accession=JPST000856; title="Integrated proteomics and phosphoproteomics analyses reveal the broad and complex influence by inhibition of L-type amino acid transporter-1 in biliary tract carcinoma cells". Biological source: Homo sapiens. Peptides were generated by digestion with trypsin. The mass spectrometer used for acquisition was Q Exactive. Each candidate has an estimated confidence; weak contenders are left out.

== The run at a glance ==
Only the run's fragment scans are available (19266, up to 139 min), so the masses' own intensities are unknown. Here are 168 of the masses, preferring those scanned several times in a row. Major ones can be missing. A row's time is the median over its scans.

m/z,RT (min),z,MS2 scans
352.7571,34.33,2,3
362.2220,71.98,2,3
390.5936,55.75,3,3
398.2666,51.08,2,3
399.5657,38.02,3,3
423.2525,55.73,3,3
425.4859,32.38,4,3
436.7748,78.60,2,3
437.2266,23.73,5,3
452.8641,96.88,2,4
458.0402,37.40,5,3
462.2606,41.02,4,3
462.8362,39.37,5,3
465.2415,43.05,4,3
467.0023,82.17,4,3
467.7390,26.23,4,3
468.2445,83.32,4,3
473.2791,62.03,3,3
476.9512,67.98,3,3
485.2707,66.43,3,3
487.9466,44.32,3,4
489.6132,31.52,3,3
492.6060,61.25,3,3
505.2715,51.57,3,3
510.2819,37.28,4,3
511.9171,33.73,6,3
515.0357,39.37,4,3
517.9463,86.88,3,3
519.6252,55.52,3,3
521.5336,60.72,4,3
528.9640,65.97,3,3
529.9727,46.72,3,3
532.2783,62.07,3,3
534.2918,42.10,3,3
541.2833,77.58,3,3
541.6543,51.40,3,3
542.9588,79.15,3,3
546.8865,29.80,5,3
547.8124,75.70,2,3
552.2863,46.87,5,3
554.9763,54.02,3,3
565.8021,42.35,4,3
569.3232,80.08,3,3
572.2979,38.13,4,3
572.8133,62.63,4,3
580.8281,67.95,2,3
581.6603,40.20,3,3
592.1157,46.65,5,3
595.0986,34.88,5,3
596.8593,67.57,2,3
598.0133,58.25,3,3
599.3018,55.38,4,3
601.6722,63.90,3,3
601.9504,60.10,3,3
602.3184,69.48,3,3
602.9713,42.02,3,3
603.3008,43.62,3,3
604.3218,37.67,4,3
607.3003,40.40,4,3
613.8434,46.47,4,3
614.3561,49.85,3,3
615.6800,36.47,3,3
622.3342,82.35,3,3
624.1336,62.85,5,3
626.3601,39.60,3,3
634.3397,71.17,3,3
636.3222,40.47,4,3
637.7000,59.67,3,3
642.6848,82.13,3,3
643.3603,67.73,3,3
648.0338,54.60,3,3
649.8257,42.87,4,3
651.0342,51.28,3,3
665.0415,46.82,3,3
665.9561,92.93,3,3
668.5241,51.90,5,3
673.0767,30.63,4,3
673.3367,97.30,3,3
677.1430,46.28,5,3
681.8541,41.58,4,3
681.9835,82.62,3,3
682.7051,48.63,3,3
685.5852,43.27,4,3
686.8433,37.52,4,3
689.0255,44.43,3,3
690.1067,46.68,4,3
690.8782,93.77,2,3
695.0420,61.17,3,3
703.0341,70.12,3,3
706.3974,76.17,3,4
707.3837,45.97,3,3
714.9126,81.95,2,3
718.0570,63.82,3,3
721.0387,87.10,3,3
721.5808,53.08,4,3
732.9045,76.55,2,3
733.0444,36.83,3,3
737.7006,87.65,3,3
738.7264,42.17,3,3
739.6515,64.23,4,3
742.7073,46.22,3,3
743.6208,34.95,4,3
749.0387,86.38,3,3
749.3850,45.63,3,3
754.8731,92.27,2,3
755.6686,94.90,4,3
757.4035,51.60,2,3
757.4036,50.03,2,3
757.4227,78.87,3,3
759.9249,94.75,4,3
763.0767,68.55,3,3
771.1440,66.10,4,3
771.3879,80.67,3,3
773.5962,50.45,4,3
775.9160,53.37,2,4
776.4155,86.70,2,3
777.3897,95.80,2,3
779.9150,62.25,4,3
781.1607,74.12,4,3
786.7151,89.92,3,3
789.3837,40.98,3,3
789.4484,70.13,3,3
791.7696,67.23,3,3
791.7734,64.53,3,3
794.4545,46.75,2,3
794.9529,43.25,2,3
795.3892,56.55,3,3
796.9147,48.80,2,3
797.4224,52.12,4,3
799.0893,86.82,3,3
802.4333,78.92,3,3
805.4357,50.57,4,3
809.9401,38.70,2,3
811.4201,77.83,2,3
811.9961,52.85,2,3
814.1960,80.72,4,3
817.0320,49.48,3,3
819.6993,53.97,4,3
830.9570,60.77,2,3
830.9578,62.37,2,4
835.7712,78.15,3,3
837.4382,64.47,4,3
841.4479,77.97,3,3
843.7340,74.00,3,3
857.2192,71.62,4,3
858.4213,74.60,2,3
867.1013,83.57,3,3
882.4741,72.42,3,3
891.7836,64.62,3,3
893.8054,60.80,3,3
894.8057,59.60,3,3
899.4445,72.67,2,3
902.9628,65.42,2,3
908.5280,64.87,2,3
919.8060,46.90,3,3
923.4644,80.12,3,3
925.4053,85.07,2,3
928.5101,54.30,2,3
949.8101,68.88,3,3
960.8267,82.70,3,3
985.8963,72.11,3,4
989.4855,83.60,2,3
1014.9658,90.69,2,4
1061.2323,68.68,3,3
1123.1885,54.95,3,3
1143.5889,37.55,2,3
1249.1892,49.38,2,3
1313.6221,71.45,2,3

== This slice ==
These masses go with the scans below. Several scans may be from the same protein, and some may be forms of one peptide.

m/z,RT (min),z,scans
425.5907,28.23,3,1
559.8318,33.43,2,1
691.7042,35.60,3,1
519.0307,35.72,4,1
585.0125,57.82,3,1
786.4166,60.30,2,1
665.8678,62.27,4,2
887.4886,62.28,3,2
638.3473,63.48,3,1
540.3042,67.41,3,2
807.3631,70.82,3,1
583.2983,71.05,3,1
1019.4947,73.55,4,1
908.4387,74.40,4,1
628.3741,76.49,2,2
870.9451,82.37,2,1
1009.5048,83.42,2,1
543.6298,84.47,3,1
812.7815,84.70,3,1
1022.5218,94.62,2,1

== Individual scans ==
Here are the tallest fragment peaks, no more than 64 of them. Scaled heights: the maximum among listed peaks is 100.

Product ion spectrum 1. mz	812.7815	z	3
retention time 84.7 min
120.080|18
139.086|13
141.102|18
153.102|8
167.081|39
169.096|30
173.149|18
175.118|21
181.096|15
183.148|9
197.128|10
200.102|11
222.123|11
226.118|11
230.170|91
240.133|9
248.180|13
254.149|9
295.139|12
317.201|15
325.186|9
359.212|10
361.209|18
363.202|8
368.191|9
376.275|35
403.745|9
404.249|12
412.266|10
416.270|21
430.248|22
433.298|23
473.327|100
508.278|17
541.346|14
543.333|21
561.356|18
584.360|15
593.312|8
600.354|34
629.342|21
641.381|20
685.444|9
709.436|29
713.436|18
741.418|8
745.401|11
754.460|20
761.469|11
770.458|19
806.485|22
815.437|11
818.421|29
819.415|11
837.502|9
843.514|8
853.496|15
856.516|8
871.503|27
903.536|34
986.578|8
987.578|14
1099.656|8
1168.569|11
ID: [TMT6plex]-SVPAGLT[Phospho]LQSVSPQSLQGK[TMT6plex] picked at isotope +1
Confidence: 0.50
Alternative assignments: [TMT6plex]-SVPAGLTLQSVS[Phospho]PQSLQGK[TMT6plex] picked at isotope +1 (confidence 0.35); [TMT6plex]-SVPAGLTLQS[Phospho]VSPQSLQGK[TMT6plex] picked at isotope +1 (confidence 0.15)
Matched peaks, assuming the first: [(230.170, "intact tag"), (317.201, "b1"), (376.275, "y1"), (416.270, "b2"), (433.298, "y2"), (561.356, "y3"), (584.360, "b4"), (641.381, "b5"), (754.460, "b6"), (761.469, "y5"), (837.502, "b7-H3PO4"), (986.578, "y7"), (987.578, "y7 isotope")]

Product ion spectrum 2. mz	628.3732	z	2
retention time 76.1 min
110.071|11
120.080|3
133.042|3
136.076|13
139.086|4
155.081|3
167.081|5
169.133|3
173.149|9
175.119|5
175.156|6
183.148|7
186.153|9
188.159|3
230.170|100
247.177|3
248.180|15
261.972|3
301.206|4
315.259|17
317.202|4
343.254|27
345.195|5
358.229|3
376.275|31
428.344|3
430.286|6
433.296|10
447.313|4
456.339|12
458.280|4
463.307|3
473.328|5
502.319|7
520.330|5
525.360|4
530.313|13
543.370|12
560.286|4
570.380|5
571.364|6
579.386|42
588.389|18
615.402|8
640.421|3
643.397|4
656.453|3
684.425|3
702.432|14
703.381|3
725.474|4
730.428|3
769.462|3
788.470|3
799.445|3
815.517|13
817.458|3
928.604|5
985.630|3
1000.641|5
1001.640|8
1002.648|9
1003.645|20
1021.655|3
ID: [TMT6plex]-LLSIS[Phospho]GK[TMT6plex]
Confidence: 0.75
Alternative assignments: [TMT6plex]-LLSLS[Phospho]GK[TMT6plex] (confidence 0.10)
Matched peaks, assuming the first: [(230.170, "intact tag"), (315.259, "a1"), (343.254, "b1"), (376.275, "y1"), (428.344, "a2"), (433.296, "y2"), (456.339, "b2"), (502.319, "y3-H3PO4"), (525.360, "b3-H2O"), (543.370, "b3"), (579.386, "precursor-H3PO4++"), (615.402, "y4-H3PO4"), (656.453, "b4"), (702.432, "y5-H3PO4"), (725.474, "b5-H3PO4"), (815.517, "y6-H3PO4")]

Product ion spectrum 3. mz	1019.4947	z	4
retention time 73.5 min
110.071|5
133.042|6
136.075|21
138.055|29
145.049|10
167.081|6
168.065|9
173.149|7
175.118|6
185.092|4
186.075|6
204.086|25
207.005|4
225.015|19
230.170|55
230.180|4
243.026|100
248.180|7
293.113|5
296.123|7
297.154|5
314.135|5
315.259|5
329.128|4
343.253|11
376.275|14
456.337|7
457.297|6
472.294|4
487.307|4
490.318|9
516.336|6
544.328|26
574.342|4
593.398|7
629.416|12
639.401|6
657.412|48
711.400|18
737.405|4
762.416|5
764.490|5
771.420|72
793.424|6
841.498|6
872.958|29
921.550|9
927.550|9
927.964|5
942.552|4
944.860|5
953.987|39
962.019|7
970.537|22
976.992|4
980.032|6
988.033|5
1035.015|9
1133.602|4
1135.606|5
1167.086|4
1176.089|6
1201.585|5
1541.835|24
ID: [TMT6plex]-LNSLPSEYESGSAC[Carbamidomethyl]PAQTVHY[Phospho]RPINLSSSENK[TMT6plex] picked at isotope +1
Confidence: 0.20
Alternative assignments: [TMT6plex]-LNSLPSEYES[Phospho]GSAC[Carbamidomethyl]PAQTVHYRPINLSSSENK[TMT6plex] picked at isotope +1 (confidence 0.20); [TMT6plex]-LNSLPSEYESGSAC[Carbamidomethyl]PAQTVHYRPINLS[Phospho]SSENK[TMT6plex] picked at isotope +1 (confidence 0.20); [TMT6plex]-LNSLPSEYESGS[Phospho]AC[Carbamidomethyl]PAQTVHYRPINLSSSENK[TMT6plex] picked at isotope +1 (confidence 0.15)
Matched peaks, assuming the first: [(110.071, "imm H"), (133.042, "imm C(cam)"), (136.075, "imm Y"), (230.170, "intact tag"), (296.123, "internal-PSE-H2O"), (297.154, "internal-PAQ"), (314.135, "internal-PSE"), (315.259, "a1"), (329.128, "internal-AC[Carbamidomethyl]P"), (343.253, "b1"), (376.275, "y1"), (457.297, "b2"), (490.318, "y2"), (516.336, "a3"), (544.328, "b3"), (629.416, "a4"), (639.401, "b4-H2O"), (657.412, "b4"), (793.424, "y5"), (841.498, "b6"), (970.537, "b7"), (976.992, "y14++"), (1133.602, "b8"), (1167.086, "y18-NH3++")]

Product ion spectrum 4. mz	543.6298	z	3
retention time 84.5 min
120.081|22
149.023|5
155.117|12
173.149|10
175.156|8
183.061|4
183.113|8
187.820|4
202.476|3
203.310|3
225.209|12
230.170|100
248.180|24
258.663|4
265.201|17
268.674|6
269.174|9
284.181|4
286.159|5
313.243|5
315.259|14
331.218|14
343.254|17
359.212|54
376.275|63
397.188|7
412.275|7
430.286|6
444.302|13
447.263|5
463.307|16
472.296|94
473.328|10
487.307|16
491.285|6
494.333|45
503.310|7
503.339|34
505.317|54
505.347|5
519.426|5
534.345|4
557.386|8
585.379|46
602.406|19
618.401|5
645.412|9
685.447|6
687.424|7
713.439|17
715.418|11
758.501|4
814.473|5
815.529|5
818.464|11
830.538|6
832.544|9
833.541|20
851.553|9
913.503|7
ID: [TMT6plex]-ELLQMS[Phospho]LEK[TMT6plex]
Confidence: 0.99
Alternative assignments: none close
Matched peaks: [(230.170, "intact tag"), (331.218, "a1"), (359.212, "b1"), (376.275, "y1"), (444.302, "a2"), (472.296, "b2"), (487.307, "y2-H2O"), (505.317, "y2"), (557.386, "a3"), (585.379, "b3"), (618.401, "y3"), (685.447, "a4"), (687.424, "y4-H3PO4"), (713.439, "b4"), (818.464, "y5-H3PO4"), (913.503, "b6-H3PO4")]

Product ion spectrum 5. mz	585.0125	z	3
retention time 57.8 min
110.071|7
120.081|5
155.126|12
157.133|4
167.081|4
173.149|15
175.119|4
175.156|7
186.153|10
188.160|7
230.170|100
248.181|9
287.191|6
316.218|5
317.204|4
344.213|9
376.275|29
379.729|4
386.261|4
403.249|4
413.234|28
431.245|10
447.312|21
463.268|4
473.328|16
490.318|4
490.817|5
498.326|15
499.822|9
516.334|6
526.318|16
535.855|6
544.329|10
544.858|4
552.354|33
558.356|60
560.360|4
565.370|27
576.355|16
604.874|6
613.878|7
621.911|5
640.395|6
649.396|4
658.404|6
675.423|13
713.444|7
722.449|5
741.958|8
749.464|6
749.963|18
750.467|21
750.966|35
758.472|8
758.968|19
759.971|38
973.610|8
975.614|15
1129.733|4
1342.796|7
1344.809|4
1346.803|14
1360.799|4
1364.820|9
ID: [TMT6plex]-GGS[Phospho]LPK[TMT6plex]VEAK[TMT6plex]
Confidence: 0.99
Alternative assignments: none close
Matched peaks: [(230.170, "intact tag"), (287.191, "b1"), (316.218, "a2"), (344.213, "b2"), (376.275, "y1"), (413.234, "b3-H3PO4"), (447.312, "y2"), (490.817, "b6-H3PO4++"), (526.318, "b4-H3PO4"), (552.354, "precursor-H3PO4+++"), (565.370, "y6++"), (576.355, "y3"), (604.874, "b8-H3PO4++"), (621.911, "y7++"), (640.395, "b9-H3PO4++"), (675.423, "y4"), (1129.733, "y6")]

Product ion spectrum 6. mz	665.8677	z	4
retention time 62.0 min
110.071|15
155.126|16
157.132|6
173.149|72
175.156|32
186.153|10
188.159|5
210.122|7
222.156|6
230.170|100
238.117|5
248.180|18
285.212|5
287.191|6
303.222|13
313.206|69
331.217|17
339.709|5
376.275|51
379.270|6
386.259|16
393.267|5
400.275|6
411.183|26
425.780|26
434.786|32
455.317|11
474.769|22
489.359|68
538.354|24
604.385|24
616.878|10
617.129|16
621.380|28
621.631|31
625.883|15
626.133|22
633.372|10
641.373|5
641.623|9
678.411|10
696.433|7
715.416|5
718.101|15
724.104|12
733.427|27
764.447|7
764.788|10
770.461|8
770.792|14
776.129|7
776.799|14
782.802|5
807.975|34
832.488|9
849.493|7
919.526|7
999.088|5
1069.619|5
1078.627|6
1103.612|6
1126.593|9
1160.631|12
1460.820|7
ID: [TMT6plex]-T[Phospho]PK[TMT6plex]T[Phospho]PK[TMT6plex]GPSSVEDIK[TMT6plex]
Confidence: 0.99
Alternative assignments: none close
Matched peaks: [(230.170, "intact tag"), (376.275, "y1"), (411.183, "b1"), (474.769, "b4-H3PO4++"), (489.359, "y2"), (604.385, "y3"), (641.373, "precursor-H3PO4++++"), (641.623, "precursor-H3PO4++++ isotope"), (715.416, "y4-H2O"), (733.427, "y4"), (807.975, "y11++"), (832.488, "y5"), (849.493, "y12-H3PO4++"), (919.526, "y6"), (1103.612, "y8"), (1160.631, "y9")]

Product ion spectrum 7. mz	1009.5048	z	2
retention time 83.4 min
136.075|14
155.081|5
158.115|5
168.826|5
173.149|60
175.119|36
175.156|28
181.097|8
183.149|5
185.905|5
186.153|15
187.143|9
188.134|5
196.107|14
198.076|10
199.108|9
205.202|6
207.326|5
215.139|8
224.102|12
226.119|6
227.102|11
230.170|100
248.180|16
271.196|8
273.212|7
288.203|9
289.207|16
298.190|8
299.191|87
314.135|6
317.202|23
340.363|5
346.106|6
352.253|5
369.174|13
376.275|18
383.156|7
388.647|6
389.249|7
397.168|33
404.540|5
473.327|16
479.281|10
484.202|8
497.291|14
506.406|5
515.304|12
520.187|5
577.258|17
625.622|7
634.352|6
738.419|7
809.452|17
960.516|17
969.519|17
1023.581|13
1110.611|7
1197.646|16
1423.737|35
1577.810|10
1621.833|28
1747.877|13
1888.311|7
ID: [TMT6plex]-S[Phospho]PTPESSTIASYVTLR
Confidence: 0.99
Alternative assignments: none close
Matched peaks: [(136.075, "imm Y"), (175.119, "y1"), (230.170, "intact tag"), (288.203, "y2"), (314.135, "internal-PES"), (369.174, "a1"), (389.249, "y3"), (397.168, "b1"), (497.291, "b3-H3PO4"), (577.258, "b3-H2O"), (634.352, "y5-NH3"), (738.419, "y6"), (809.452, "y7"), (960.516, "precursor-H3PO4++"), (1023.581, "y9"), (1110.611, "y10"), (1197.646, "y11"), (1423.737, "y13"), (1621.833, "y15")]

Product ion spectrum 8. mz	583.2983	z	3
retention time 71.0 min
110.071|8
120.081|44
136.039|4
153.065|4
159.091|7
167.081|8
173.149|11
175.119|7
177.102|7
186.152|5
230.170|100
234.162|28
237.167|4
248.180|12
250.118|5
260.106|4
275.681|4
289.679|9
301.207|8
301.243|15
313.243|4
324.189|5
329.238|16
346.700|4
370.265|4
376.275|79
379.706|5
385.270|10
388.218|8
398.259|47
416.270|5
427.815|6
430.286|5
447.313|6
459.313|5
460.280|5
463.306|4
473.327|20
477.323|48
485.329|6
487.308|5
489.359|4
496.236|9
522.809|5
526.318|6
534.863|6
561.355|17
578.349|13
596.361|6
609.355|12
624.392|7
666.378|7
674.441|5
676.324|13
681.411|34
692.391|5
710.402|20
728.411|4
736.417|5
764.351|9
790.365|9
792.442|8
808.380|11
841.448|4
ID: [TMT6plex]-VS[Phospho]PTNMQGFTK[TMT6plex]
Confidence: 0.99
Alternative assignments: none close
Matched peaks: [(120.081, "imm F"), (230.170, "intact tag"), (260.106, "internal-MQ"), (301.243, "a1"), (329.238, "b1"), (376.275, "y1"), (398.259, "b2-H3PO4"), (459.313, "y2-H2O"), (477.323, "y2"), (496.236, "b2"), (596.361, "b4-H3PO4"), (624.392, "y3"), (676.324, "b4-H2O"), (681.411, "y4"), (710.402, "b5-H3PO4"), (790.365, "b5-H2O"), (792.442, "y5-NH3"), (808.380, "b5"), (841.448, "b6-H3PO4")]

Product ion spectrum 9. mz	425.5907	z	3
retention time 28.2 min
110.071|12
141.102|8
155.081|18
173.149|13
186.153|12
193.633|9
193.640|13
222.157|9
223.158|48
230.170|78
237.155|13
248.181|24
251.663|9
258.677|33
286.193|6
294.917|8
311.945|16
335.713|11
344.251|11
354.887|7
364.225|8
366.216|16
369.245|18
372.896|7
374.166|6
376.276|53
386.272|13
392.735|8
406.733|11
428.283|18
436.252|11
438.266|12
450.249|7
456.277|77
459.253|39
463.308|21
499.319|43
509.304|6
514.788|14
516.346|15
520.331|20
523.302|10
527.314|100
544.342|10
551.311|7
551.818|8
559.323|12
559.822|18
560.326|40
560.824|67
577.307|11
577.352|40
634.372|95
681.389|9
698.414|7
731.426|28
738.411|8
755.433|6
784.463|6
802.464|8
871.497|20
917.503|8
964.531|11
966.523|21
ID: [TMT6plex]-RSAPGGGSK[TMT6plex]
Confidence: 0.99
Alternative assignments: none close
Matched peaks: [(155.081, "internal-PG"), (193.640, "b1++"), (230.170, "intact tag"), (237.155, "b2++"), (251.663, "y3-H2O++"), (366.216, "y6++"), (376.276, "y1"), (386.272, "b1"), (406.733, "b7++"), (450.249, "b8++"), (456.277, "b2-NH3"), (463.308, "y2"), (516.346, "a3"), (520.331, "y3"), (527.314, "b3-NH3"), (544.342, "b3"), (560.326, "y4-NH3"), (577.352, "y4"), (634.372, "y5"), (681.389, "b5-NH3"), (698.414, "b5"), (731.426, "y6"), (738.411, "b6-NH3"), (755.433, "b6"), (802.464, "y7")]

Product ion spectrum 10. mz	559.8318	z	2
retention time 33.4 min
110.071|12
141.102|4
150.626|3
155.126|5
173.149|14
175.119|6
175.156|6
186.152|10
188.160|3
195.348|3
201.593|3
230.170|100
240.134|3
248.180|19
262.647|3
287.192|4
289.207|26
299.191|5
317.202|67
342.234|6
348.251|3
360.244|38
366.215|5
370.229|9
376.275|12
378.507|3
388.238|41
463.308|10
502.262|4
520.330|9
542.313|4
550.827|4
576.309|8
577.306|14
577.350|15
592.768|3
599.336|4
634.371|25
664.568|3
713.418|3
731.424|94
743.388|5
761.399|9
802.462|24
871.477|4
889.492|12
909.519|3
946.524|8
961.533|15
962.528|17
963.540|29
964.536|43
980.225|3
Against scan 9, this peptide measures about 156.10 Da lighter. The peaks in common include that scan's y1, y2, y3, y4, y5, y6, y6++ and y7. Moved by the same mass: that scan's b3 to 388.238 (b2 here), b5 to 542.313 (b4 here), b6 to 599.336 (b5 here).
ID: [TMT6plex]-SAPGGGSK[TMT6plex]
Confidence: 0.99
Alternative assignments: none close
Matched peaks: [(230.170, "intact tag"), (289.207, "a1"), (317.202, "b1"), (360.244, "a2"), (366.215, "y6++"), (370.229, "b2-H2O"), (376.275, "y1"), (388.238, "b2"), (463.308, "y2"), (520.330, "y3"), (542.313, "b4"), (550.827, "precursor-H2O++"), (577.350, "y4"), (599.336, "b5"), (634.371, "y5"), (713.418, "y6-H2O"), (731.424, "y6"), (743.388, "b7"), (802.462, "y7")]

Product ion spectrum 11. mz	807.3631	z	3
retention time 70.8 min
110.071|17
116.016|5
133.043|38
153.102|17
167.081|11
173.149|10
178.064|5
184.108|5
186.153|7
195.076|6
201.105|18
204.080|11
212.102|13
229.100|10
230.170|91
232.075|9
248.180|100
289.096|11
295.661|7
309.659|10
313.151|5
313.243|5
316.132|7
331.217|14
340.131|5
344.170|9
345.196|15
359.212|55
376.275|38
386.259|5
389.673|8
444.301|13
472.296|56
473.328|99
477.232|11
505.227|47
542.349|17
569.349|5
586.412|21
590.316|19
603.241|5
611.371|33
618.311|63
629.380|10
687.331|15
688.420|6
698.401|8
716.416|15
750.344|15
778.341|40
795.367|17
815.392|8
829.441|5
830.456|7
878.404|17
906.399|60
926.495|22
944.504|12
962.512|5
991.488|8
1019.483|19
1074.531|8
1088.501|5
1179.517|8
ID: [TMT6plex]-DC[Carbamidomethyl]LC[Carbamidomethyl]QLC[Carbamidomethyl]AQPMSSS[Phospho]PK[TMT6plex]
Confidence: 0.85
Alternative assignments: none close
Matched peaks: [(133.043, "imm C(cam)"), (230.170, "intact tag"), (316.132, "internal-PMS"), (345.196, "b1"), (376.275, "y1"), (473.328, "y2"), (477.232, "a2"), (505.227, "b2"), (542.349, "y3-H3PO4"), (590.316, "a3"), (618.311, "b3"), (629.380, "y4-H3PO4"), (716.416, "y5-H3PO4"), (750.344, "a4"), (778.341, "b4"), (878.404, "a5"), (906.399, "b5"), (944.504, "y7-H3PO4"), (991.488, "a6"), (1019.483, "b6"), (1179.517, "b7")]

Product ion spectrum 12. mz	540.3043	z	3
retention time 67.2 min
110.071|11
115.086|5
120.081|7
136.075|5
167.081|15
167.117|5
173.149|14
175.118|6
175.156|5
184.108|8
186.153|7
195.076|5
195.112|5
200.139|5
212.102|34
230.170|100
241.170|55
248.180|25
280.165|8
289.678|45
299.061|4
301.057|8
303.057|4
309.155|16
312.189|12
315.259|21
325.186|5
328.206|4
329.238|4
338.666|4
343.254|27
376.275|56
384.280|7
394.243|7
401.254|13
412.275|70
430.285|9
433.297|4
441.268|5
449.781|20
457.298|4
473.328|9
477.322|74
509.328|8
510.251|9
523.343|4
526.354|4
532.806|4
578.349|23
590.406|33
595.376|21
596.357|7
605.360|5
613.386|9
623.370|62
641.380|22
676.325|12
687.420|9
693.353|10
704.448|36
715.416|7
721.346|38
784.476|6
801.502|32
ID: [TMT6plex]-LS[Phospho]PNPPNLTK[TMT6plex]
Confidence: 0.99
Alternative assignments: none close
Matched peaks: [(167.117, "internal-PP-CO"), (184.108, "internal-PN-CO"), (195.112, "internal-PP"), (212.102, "internal-PN"), (230.170, "intact tag"), (309.155, "internal-PNP"), (315.259, "a1"), (325.186, "internal-PNL"), (343.254, "b1"), (376.275, "y1"), (401.254, "y5++"), (412.275, "b2-H3PO4"), (441.268, "y6-NH3++"), (449.781, "y6++"), (477.322, "y2"), (509.328, "b3-H3PO4"), (510.251, "b2"), (590.406, "y3"), (623.370, "b4-H3PO4"), (687.420, "y4-NH3"), (693.353, "a4"), (704.448, "y4"), (721.346, "b4"), (784.476, "y5-NH3"), (801.502, "y5")]

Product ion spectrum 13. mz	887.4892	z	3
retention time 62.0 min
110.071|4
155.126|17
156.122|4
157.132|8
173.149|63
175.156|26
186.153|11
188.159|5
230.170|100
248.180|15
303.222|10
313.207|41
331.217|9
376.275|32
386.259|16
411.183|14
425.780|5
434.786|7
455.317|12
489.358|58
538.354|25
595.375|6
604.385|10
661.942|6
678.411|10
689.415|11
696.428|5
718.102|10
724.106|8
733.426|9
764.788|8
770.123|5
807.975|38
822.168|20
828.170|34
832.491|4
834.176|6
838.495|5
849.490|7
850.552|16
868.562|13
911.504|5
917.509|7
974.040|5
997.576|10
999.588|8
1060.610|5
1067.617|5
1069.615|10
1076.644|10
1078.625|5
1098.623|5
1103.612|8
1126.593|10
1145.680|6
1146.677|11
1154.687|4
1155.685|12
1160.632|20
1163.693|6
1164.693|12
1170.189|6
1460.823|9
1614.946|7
Same neutral mass as scan 6, at another charge and at about the same time. Shared peaks include scan 6's y1, y2, y3, y4, y5, y8, y9 and y11++.
ID: [TMT6plex]-T[Phospho]PK[TMT6plex]T[Phospho]PK[TMT6plex]GPSSVEDIK[TMT6plex]
Confidence: 0.95
Alternative assignments: none close
Matched peaks: [(230.170, "intact tag"), (376.275, "y1"), (411.183, "b1"), (489.358, "y2"), (604.385, "y3"), (733.426, "y4"), (807.975, "y11++"), (832.491, "y5"), (849.490, "y12-H3PO4++"), (1076.644, "y14-H3PO4++"), (1103.612, "y8"), (1160.632, "y9"), (1614.946, "y11")]

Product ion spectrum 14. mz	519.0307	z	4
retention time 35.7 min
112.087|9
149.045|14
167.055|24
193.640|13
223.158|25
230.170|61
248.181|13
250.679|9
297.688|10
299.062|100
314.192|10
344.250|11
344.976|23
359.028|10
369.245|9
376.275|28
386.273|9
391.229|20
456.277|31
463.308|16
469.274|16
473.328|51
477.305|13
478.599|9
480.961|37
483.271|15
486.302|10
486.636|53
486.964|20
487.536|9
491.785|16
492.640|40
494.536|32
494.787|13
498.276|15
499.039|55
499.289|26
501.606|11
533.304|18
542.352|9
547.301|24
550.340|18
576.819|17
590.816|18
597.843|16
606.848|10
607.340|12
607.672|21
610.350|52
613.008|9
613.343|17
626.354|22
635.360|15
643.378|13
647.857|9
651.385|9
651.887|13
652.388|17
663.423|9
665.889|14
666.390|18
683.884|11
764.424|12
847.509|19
ID: [TMT6plex]-RSPGPGPSQSPRS[Phospho]PK[TMT6plex]
Confidence: 0.95
Alternative assignments: none close
Matched peaks: [(112.087, "imm R-NH3"), (193.640, "b1++"), (230.170, "intact tag"), (314.192, "b4++"), (376.275, "y1"), (386.273, "b1"), (391.229, "b6++"), (456.277, "b2-NH3"), (473.328, "y2"), (478.599, "b12+++"), (483.271, "b8++"), (494.536, "precursor-H3PO4++++"), (494.787, "precursor-H3PO4++++ isotope"), (547.301, "b9++"), (590.816, "b10++"), (597.843, "y9-H3PO4++"), (610.350, "b4-NH3"), (626.354, "y10-H3PO4++"), (764.424, "b6-NH3")]

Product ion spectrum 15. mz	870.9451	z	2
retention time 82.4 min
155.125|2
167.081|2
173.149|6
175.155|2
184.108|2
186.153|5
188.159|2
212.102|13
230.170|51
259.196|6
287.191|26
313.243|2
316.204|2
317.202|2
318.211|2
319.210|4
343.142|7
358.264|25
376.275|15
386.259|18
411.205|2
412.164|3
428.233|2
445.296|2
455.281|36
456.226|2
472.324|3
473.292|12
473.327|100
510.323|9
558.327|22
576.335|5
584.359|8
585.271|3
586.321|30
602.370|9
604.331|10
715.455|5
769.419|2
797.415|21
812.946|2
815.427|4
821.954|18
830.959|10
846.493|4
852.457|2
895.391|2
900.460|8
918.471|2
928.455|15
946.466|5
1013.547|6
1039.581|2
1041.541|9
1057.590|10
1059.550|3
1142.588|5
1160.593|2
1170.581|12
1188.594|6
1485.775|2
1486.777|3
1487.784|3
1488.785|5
ID: [TMT6plex]-GVS[Phospho]MPNMLEPK[TMT6plex]
Confidence: 0.99
Alternative assignments: none close
Matched peaks: [(184.108, "internal-PN-CO"), (212.102, "internal-PN"), (230.170, "intact tag"), (259.196, "a1"), (287.191, "b1"), (343.142, "internal-MPN"), (358.264, "a2"), (376.275, "y1"), (386.259, "b2"), (455.281, "b3-H3PO4"), (456.226, "internal-PNML"), (473.327, "y2"), (584.359, "y3-H2O"), (585.271, "internal-PNMLE"), (586.321, "b4-H3PO4"), (602.370, "y3"), (715.455, "y4"), (797.415, "b6-H3PO4"), (821.954, "precursor-H3PO4++"), (846.493, "y5"), (895.391, "b6"), (928.455, "b7-H3PO4"), (1039.581, "y7-H2O"), (1041.541, "b8-H3PO4"), (1057.590, "y7"), (1170.581, "b9-H3PO4")]

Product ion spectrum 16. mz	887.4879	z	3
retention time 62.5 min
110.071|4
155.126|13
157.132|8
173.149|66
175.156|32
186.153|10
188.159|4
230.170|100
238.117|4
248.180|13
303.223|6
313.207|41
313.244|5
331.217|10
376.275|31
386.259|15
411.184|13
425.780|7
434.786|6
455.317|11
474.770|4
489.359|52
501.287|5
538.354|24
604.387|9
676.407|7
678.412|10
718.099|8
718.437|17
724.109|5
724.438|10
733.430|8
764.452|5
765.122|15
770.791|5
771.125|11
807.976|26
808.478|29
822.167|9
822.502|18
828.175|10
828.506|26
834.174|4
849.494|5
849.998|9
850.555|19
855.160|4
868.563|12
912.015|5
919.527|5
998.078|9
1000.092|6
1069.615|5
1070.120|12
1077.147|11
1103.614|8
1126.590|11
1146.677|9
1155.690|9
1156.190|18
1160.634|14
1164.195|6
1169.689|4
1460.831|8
Same neutral mass as scan 6, in a different charge state. Recurring here: that scan's y1, y2, y3, y4, y6, y8, y9 and y11++.
ID: [TMT6plex]-T[Phospho]PK[TMT6plex]T[Phospho]PK[TMT6plex]GPSSVEDIK[TMT6plex]
Confidence: 0.99
Alternative assignments: none close
Matched peaks: [(230.170, "intact tag"), (376.275, "y1"), (411.184, "b1"), (474.770, "b4-H3PO4++"), (489.359, "y2"), (604.387, "y3"), (733.430, "y4"), (807.976, "y11++"), (808.478, "y11++ isotope"), (849.494, "y12-H3PO4++"), (849.998, "y12-H3PO4++ isotope"), (919.527, "y6"), (1103.614, "y8"), (1160.634, "y9")]

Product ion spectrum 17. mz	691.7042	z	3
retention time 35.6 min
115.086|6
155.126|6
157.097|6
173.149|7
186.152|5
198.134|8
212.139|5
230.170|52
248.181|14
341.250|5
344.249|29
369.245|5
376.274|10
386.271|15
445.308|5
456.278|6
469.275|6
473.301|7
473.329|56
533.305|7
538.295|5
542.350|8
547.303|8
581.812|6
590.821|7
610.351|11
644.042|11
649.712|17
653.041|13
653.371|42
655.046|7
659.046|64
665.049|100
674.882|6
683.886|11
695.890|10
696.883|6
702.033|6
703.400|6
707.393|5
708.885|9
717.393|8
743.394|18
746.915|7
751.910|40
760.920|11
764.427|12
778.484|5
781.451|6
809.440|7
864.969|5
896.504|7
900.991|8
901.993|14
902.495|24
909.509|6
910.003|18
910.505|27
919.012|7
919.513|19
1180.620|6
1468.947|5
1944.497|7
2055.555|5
Same neutral mass as scan 14, at another charge and at about the same time. Shared peaks include that scan's b1, b9++, b10++, y1 and y2.
ID: [TMT6plex]-RSPGPGPSQSPRS[Phospho]PK[TMT6plex]
Confidence: 0.98
Alternative assignments: none close
Matched peaks: [(230.170, "intact tag"), (376.274, "y1"), (386.271, "b1"), (445.308, "a2"), (456.278, "b2-NH3"), (473.301, "b2"), (473.329, "y2"), (538.295, "b9-H2O++"), (542.350, "y3-H3PO4"), (547.303, "b9++"), (581.812, "b10-H2O++"), (590.821, "b10++"), (610.351, "b4-NH3"), (659.046, "precursor-H3PO4+++"), (674.882, "y11-H3PO4++"), (703.400, "y12-H3PO4++"), (707.393, "b5-NH3"), (708.885, "b12-NH3++"), (717.393, "b12++"), (751.910, "b13-H3PO4++"), (764.427, "b6-NH3"), (781.451, "b6"), (1180.620, "b10")]

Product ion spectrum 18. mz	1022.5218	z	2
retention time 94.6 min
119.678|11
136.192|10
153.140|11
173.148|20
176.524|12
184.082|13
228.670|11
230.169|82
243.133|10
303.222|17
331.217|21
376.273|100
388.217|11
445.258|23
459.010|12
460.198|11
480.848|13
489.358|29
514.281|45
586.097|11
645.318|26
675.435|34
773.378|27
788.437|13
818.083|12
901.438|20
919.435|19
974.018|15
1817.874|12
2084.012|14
ID: [TMT6plex]-TNS[Phospho]MQQLEQWIK[TMT6plex]
Confidence: 0.99
Alternative assignments: none close
Matched peaks: [(230.169, "intact tag"), (243.133, "internal-LE"), (303.222, "a1"), (331.217, "b1"), (376.273, "y1"), (445.258, "b2"), (489.358, "y2"), (514.281, "b3-H3PO4"), (645.318, "b4-H3PO4"), (675.435, "y3"), (773.378, "b5-H3PO4"), (901.438, "b6-H3PO4")]

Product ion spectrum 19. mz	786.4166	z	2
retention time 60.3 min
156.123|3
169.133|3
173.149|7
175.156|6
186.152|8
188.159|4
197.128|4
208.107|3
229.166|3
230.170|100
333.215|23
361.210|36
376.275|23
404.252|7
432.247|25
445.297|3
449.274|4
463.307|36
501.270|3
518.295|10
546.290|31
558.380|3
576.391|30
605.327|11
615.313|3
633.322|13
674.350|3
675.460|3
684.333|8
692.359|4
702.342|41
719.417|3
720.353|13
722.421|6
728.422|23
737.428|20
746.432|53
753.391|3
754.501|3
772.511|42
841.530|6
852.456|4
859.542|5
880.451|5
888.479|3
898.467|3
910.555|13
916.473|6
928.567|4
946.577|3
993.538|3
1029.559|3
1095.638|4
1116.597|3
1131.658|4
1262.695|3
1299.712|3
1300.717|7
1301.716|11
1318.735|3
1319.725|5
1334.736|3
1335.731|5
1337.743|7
ID: [TMT6plex]-MANSS[Phospho]PVLSK[TMT6plex]
Confidence: 0.95
Alternative assignments: none close
Matched peaks: [(169.133, "internal-PV-CO"), (197.128, "internal-PV"), (230.170, "intact tag"), (333.215, "a1"), (361.210, "b1"), (376.275, "y1"), (404.252, "a2"), (432.247, "b2"), (445.297, "y2-H2O"), (463.307, "y2"), (518.295, "a3"), (546.290, "b3"), (558.380, "y3-H2O"), (576.391, "y3"), (605.327, "a4"), (615.313, "b4-H2O"), (633.322, "b4"), (675.460, "y4"), (702.342, "b5-H3PO4"), (737.428, "precursor-H3PO4++"), (754.501, "y5-H2O"), (772.511, "y5"), (841.530, "y6-H3PO4"), (898.467, "b7-H3PO4"), (928.567, "y7-H3PO4")]

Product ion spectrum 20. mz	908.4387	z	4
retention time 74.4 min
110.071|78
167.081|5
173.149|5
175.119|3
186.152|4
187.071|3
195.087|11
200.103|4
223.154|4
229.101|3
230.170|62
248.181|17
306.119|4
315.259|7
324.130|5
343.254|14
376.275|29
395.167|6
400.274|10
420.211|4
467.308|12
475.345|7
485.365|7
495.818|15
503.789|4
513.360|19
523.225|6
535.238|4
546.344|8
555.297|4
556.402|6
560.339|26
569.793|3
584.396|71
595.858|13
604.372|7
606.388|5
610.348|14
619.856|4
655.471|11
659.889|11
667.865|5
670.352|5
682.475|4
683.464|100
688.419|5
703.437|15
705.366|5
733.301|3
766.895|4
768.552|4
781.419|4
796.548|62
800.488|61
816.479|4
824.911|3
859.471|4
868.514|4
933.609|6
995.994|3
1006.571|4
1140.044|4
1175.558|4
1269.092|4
ID: [TMT6plex]-LGLAVIHGEAQC[Carbamidomethyl]TELDM[Oxidation]DDGRHS[Phospho]PPMVK[TMT6plex]
Confidence: 0.90
Alternative assignments: none close
Matched peaks: [(110.071, "imm H"), (187.071, "internal-GE"), (195.087, "internal-HG"), (200.103, "internal-AQ"), (229.101, "internal-PM"), (230.170, "intact tag"), (306.119, "internal-HGE-H2O"), (315.259, "a1"), (324.130, "internal-HGE"), (343.254, "b1"), (376.275, "y1"), (395.167, "internal-HGEA"), (400.274, "b2"), (467.308, "b7++"), (475.345, "y2"), (485.365, "a3"), (495.818, "b8++"), (503.789, "y7-H3PO4++"), (513.360, "b3"), (556.402, "a4"), (560.339, "b9++"), (584.396, "b4"), (595.858, "b10++"), (606.388, "y3"), (610.348, "y9-H3PO4++"), (655.471, "a5"), (659.889, "b11++"), (667.865, "y10-H3PO4++"), (683.464, "b5"), (703.437, "y4"), (768.552, "a6"), (781.419, "b13-H2O++"), (796.548, "b6"), (800.488, "y5"), (933.609, "b7"), (1006.571, "y7-H3PO4")]

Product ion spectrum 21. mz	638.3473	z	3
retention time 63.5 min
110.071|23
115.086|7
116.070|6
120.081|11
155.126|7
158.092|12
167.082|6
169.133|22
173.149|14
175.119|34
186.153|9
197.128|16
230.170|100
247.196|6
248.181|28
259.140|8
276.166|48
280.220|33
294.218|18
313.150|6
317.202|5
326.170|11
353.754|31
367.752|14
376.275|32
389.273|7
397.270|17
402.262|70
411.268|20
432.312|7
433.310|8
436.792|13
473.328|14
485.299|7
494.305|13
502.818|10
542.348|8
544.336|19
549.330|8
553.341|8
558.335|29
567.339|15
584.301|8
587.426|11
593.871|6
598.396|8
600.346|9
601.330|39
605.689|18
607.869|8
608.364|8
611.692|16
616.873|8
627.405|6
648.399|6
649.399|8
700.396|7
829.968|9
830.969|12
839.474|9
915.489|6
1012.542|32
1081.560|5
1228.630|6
ID: [TMT6plex]-K[TMT6plex]FS[Phospho]PSQVPVQTR picked at isotope +1
Confidence: 0.25
Alternative assignments: [TMT6plex]-K[TMT6plex]FSPS[Phospho]QVPVQTR picked at isotope +1 (confidence 0.15)
Matched peaks, assuming the first: [(120.081, "imm F"), (158.092, "y1-NH3"), (175.119, "y1"), (230.170, "intact tag"), (259.140, "y2-NH3"), (276.166, "y2"), (294.218, "b1++"), (313.150, "internal-PSQ"), (367.752, "b2++"), (402.262, "b3-H3PO4++"), (494.305, "b5-H3PO4++"), (558.335, "b6-H3PO4++"), (587.426, "b1"), (600.346, "y5"), (607.869, "b7-H3PO4++")]

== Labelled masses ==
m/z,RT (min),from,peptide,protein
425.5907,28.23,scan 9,[TMT6plex]-RSAPGGGSK[TMT6plex],NPM1
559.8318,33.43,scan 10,[TMT6plex]-SAPGGGSK[TMT6plex],NPM1
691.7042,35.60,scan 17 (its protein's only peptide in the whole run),[TMT6plex]-RSPGPGPSQSPRS[Phospho]PK[TMT6plex],CAMSAP3 (rests on one peptide)
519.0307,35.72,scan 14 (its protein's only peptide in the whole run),[TMT6plex]-RSPGPGPSQSPRS[Phospho]PK[TMT6plex],CAMSAP3 (rests on one peptide)
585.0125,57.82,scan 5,[TMT6plex]-GGS[Phospho]LPK[TMT6plex]VEAK[TMT6plex],NPM1
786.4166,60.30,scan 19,[TMT6plex]-MANSS[Phospho]PVLSK[TMT6plex],CWC25
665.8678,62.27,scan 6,[TMT6plex]-T[Phospho]PK[TMT6plex]T[Phospho]PK[TMT6plex]GPSSVEDIK[TMT6plex],NPM1
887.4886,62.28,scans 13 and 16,[TMT6plex]-T[Phospho]PK[TMT6plex]T[Phospho]PK[TMT6plex]GPSSVEDIK[TMT6plex],NPM1
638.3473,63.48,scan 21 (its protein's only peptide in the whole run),[TMT6plex]-K[TMT6plex]FS[Phospho]PSQVPVQTR picked at isotope +1 (only a guess),"CAMSAP3, if the peptide is right (rests on one peptide)"
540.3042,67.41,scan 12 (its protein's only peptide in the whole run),[TMT6plex]-LS[Phospho]PNPPNLTK[TMT6plex],SMARCA4 (rests on one peptide)
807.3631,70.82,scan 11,[TMT6plex]-DC[Carbamidomethyl]LC[Carbamidomethyl]QLC[Carbamidomethyl]AQPMSSS[Phospho]PK[TMT6plex],ABLIM1
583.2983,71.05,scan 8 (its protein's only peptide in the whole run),[TMT6plex]-VS[Phospho]PTNMQGFTK[TMT6plex],HDAC3 (rests on one peptide)
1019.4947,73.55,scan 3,[TMT6plex]-LNSLPSEYESGSAC[Carbamidomethyl]PAQTVHY[Phospho]RPINLSSSENK[TMT6plex] picked at isotope +1 (only a guess),"PLEKHA5, if the peptide is right"
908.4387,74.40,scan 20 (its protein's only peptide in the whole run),[TMT6plex]-LGLAVIHGEAQC[Carbamidomethyl]TELDM[Oxidation]DDGRHS[Phospho]PPMVK[TMT6plex],PRPSAP1 (rests on one peptide)
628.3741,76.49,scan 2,[TMT6plex]-LLSIS[Phospho]GK[TMT6plex] (I or L uncertain),NPM1 (or a close relative)
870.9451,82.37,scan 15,[TMT6plex]-GVS[Phospho]MPNMLEPK[TMT6plex],ABLIM1
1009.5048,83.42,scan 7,[TMT6plex]-S[Phospho]PTPESSTIASYVTLR,PLEKHA5
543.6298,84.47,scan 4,[TMT6plex]-ELLQMS[Phospho]LEK[TMT6plex],CWC25
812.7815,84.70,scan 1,[TMT6plex]-SVPAGLT[Phospho]LQSVSPQSLQGK[TMT6plex] picked at isotope +1 (site uncertain),PLEKHA5
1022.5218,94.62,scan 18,[TMT6plex]-TNS[Phospho]MQQLEQWIK[TMT6plex],PLEKHA5

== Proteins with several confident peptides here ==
- Scans 1, 7 and 18: 3 peptides of Pleckstrin homology domain-containing family A member 5 (PLEKHA5, Q9HAU0). These scans cover residues 408-419, 596-614 and 855-870 of its 1116 residues. Scan 3 may belong here too.
- Scans 2, 5, 6, 9, 10, 13 and 16: 5 peptides of Nucleophosmin (NPM1, P06748). These scans cover residues 135-150, 234-248 and 258-267 of its 294 residues. 1 of the peptides could also come from a close relative.
- Scans 4 and 19: 2 peptides of Pre-mRNA-splicing factor CWC25 homolog (CWC25, Q9NXE8). These scans cover residues 165-173 and 214-223 of its 425 residues.
- Scans 11 and 15: 2 peptides of Actin-binding LIM protein 1 (ABLIM1, O14639). These scans cover residues 203-218 and 704-714 of its 778 residues.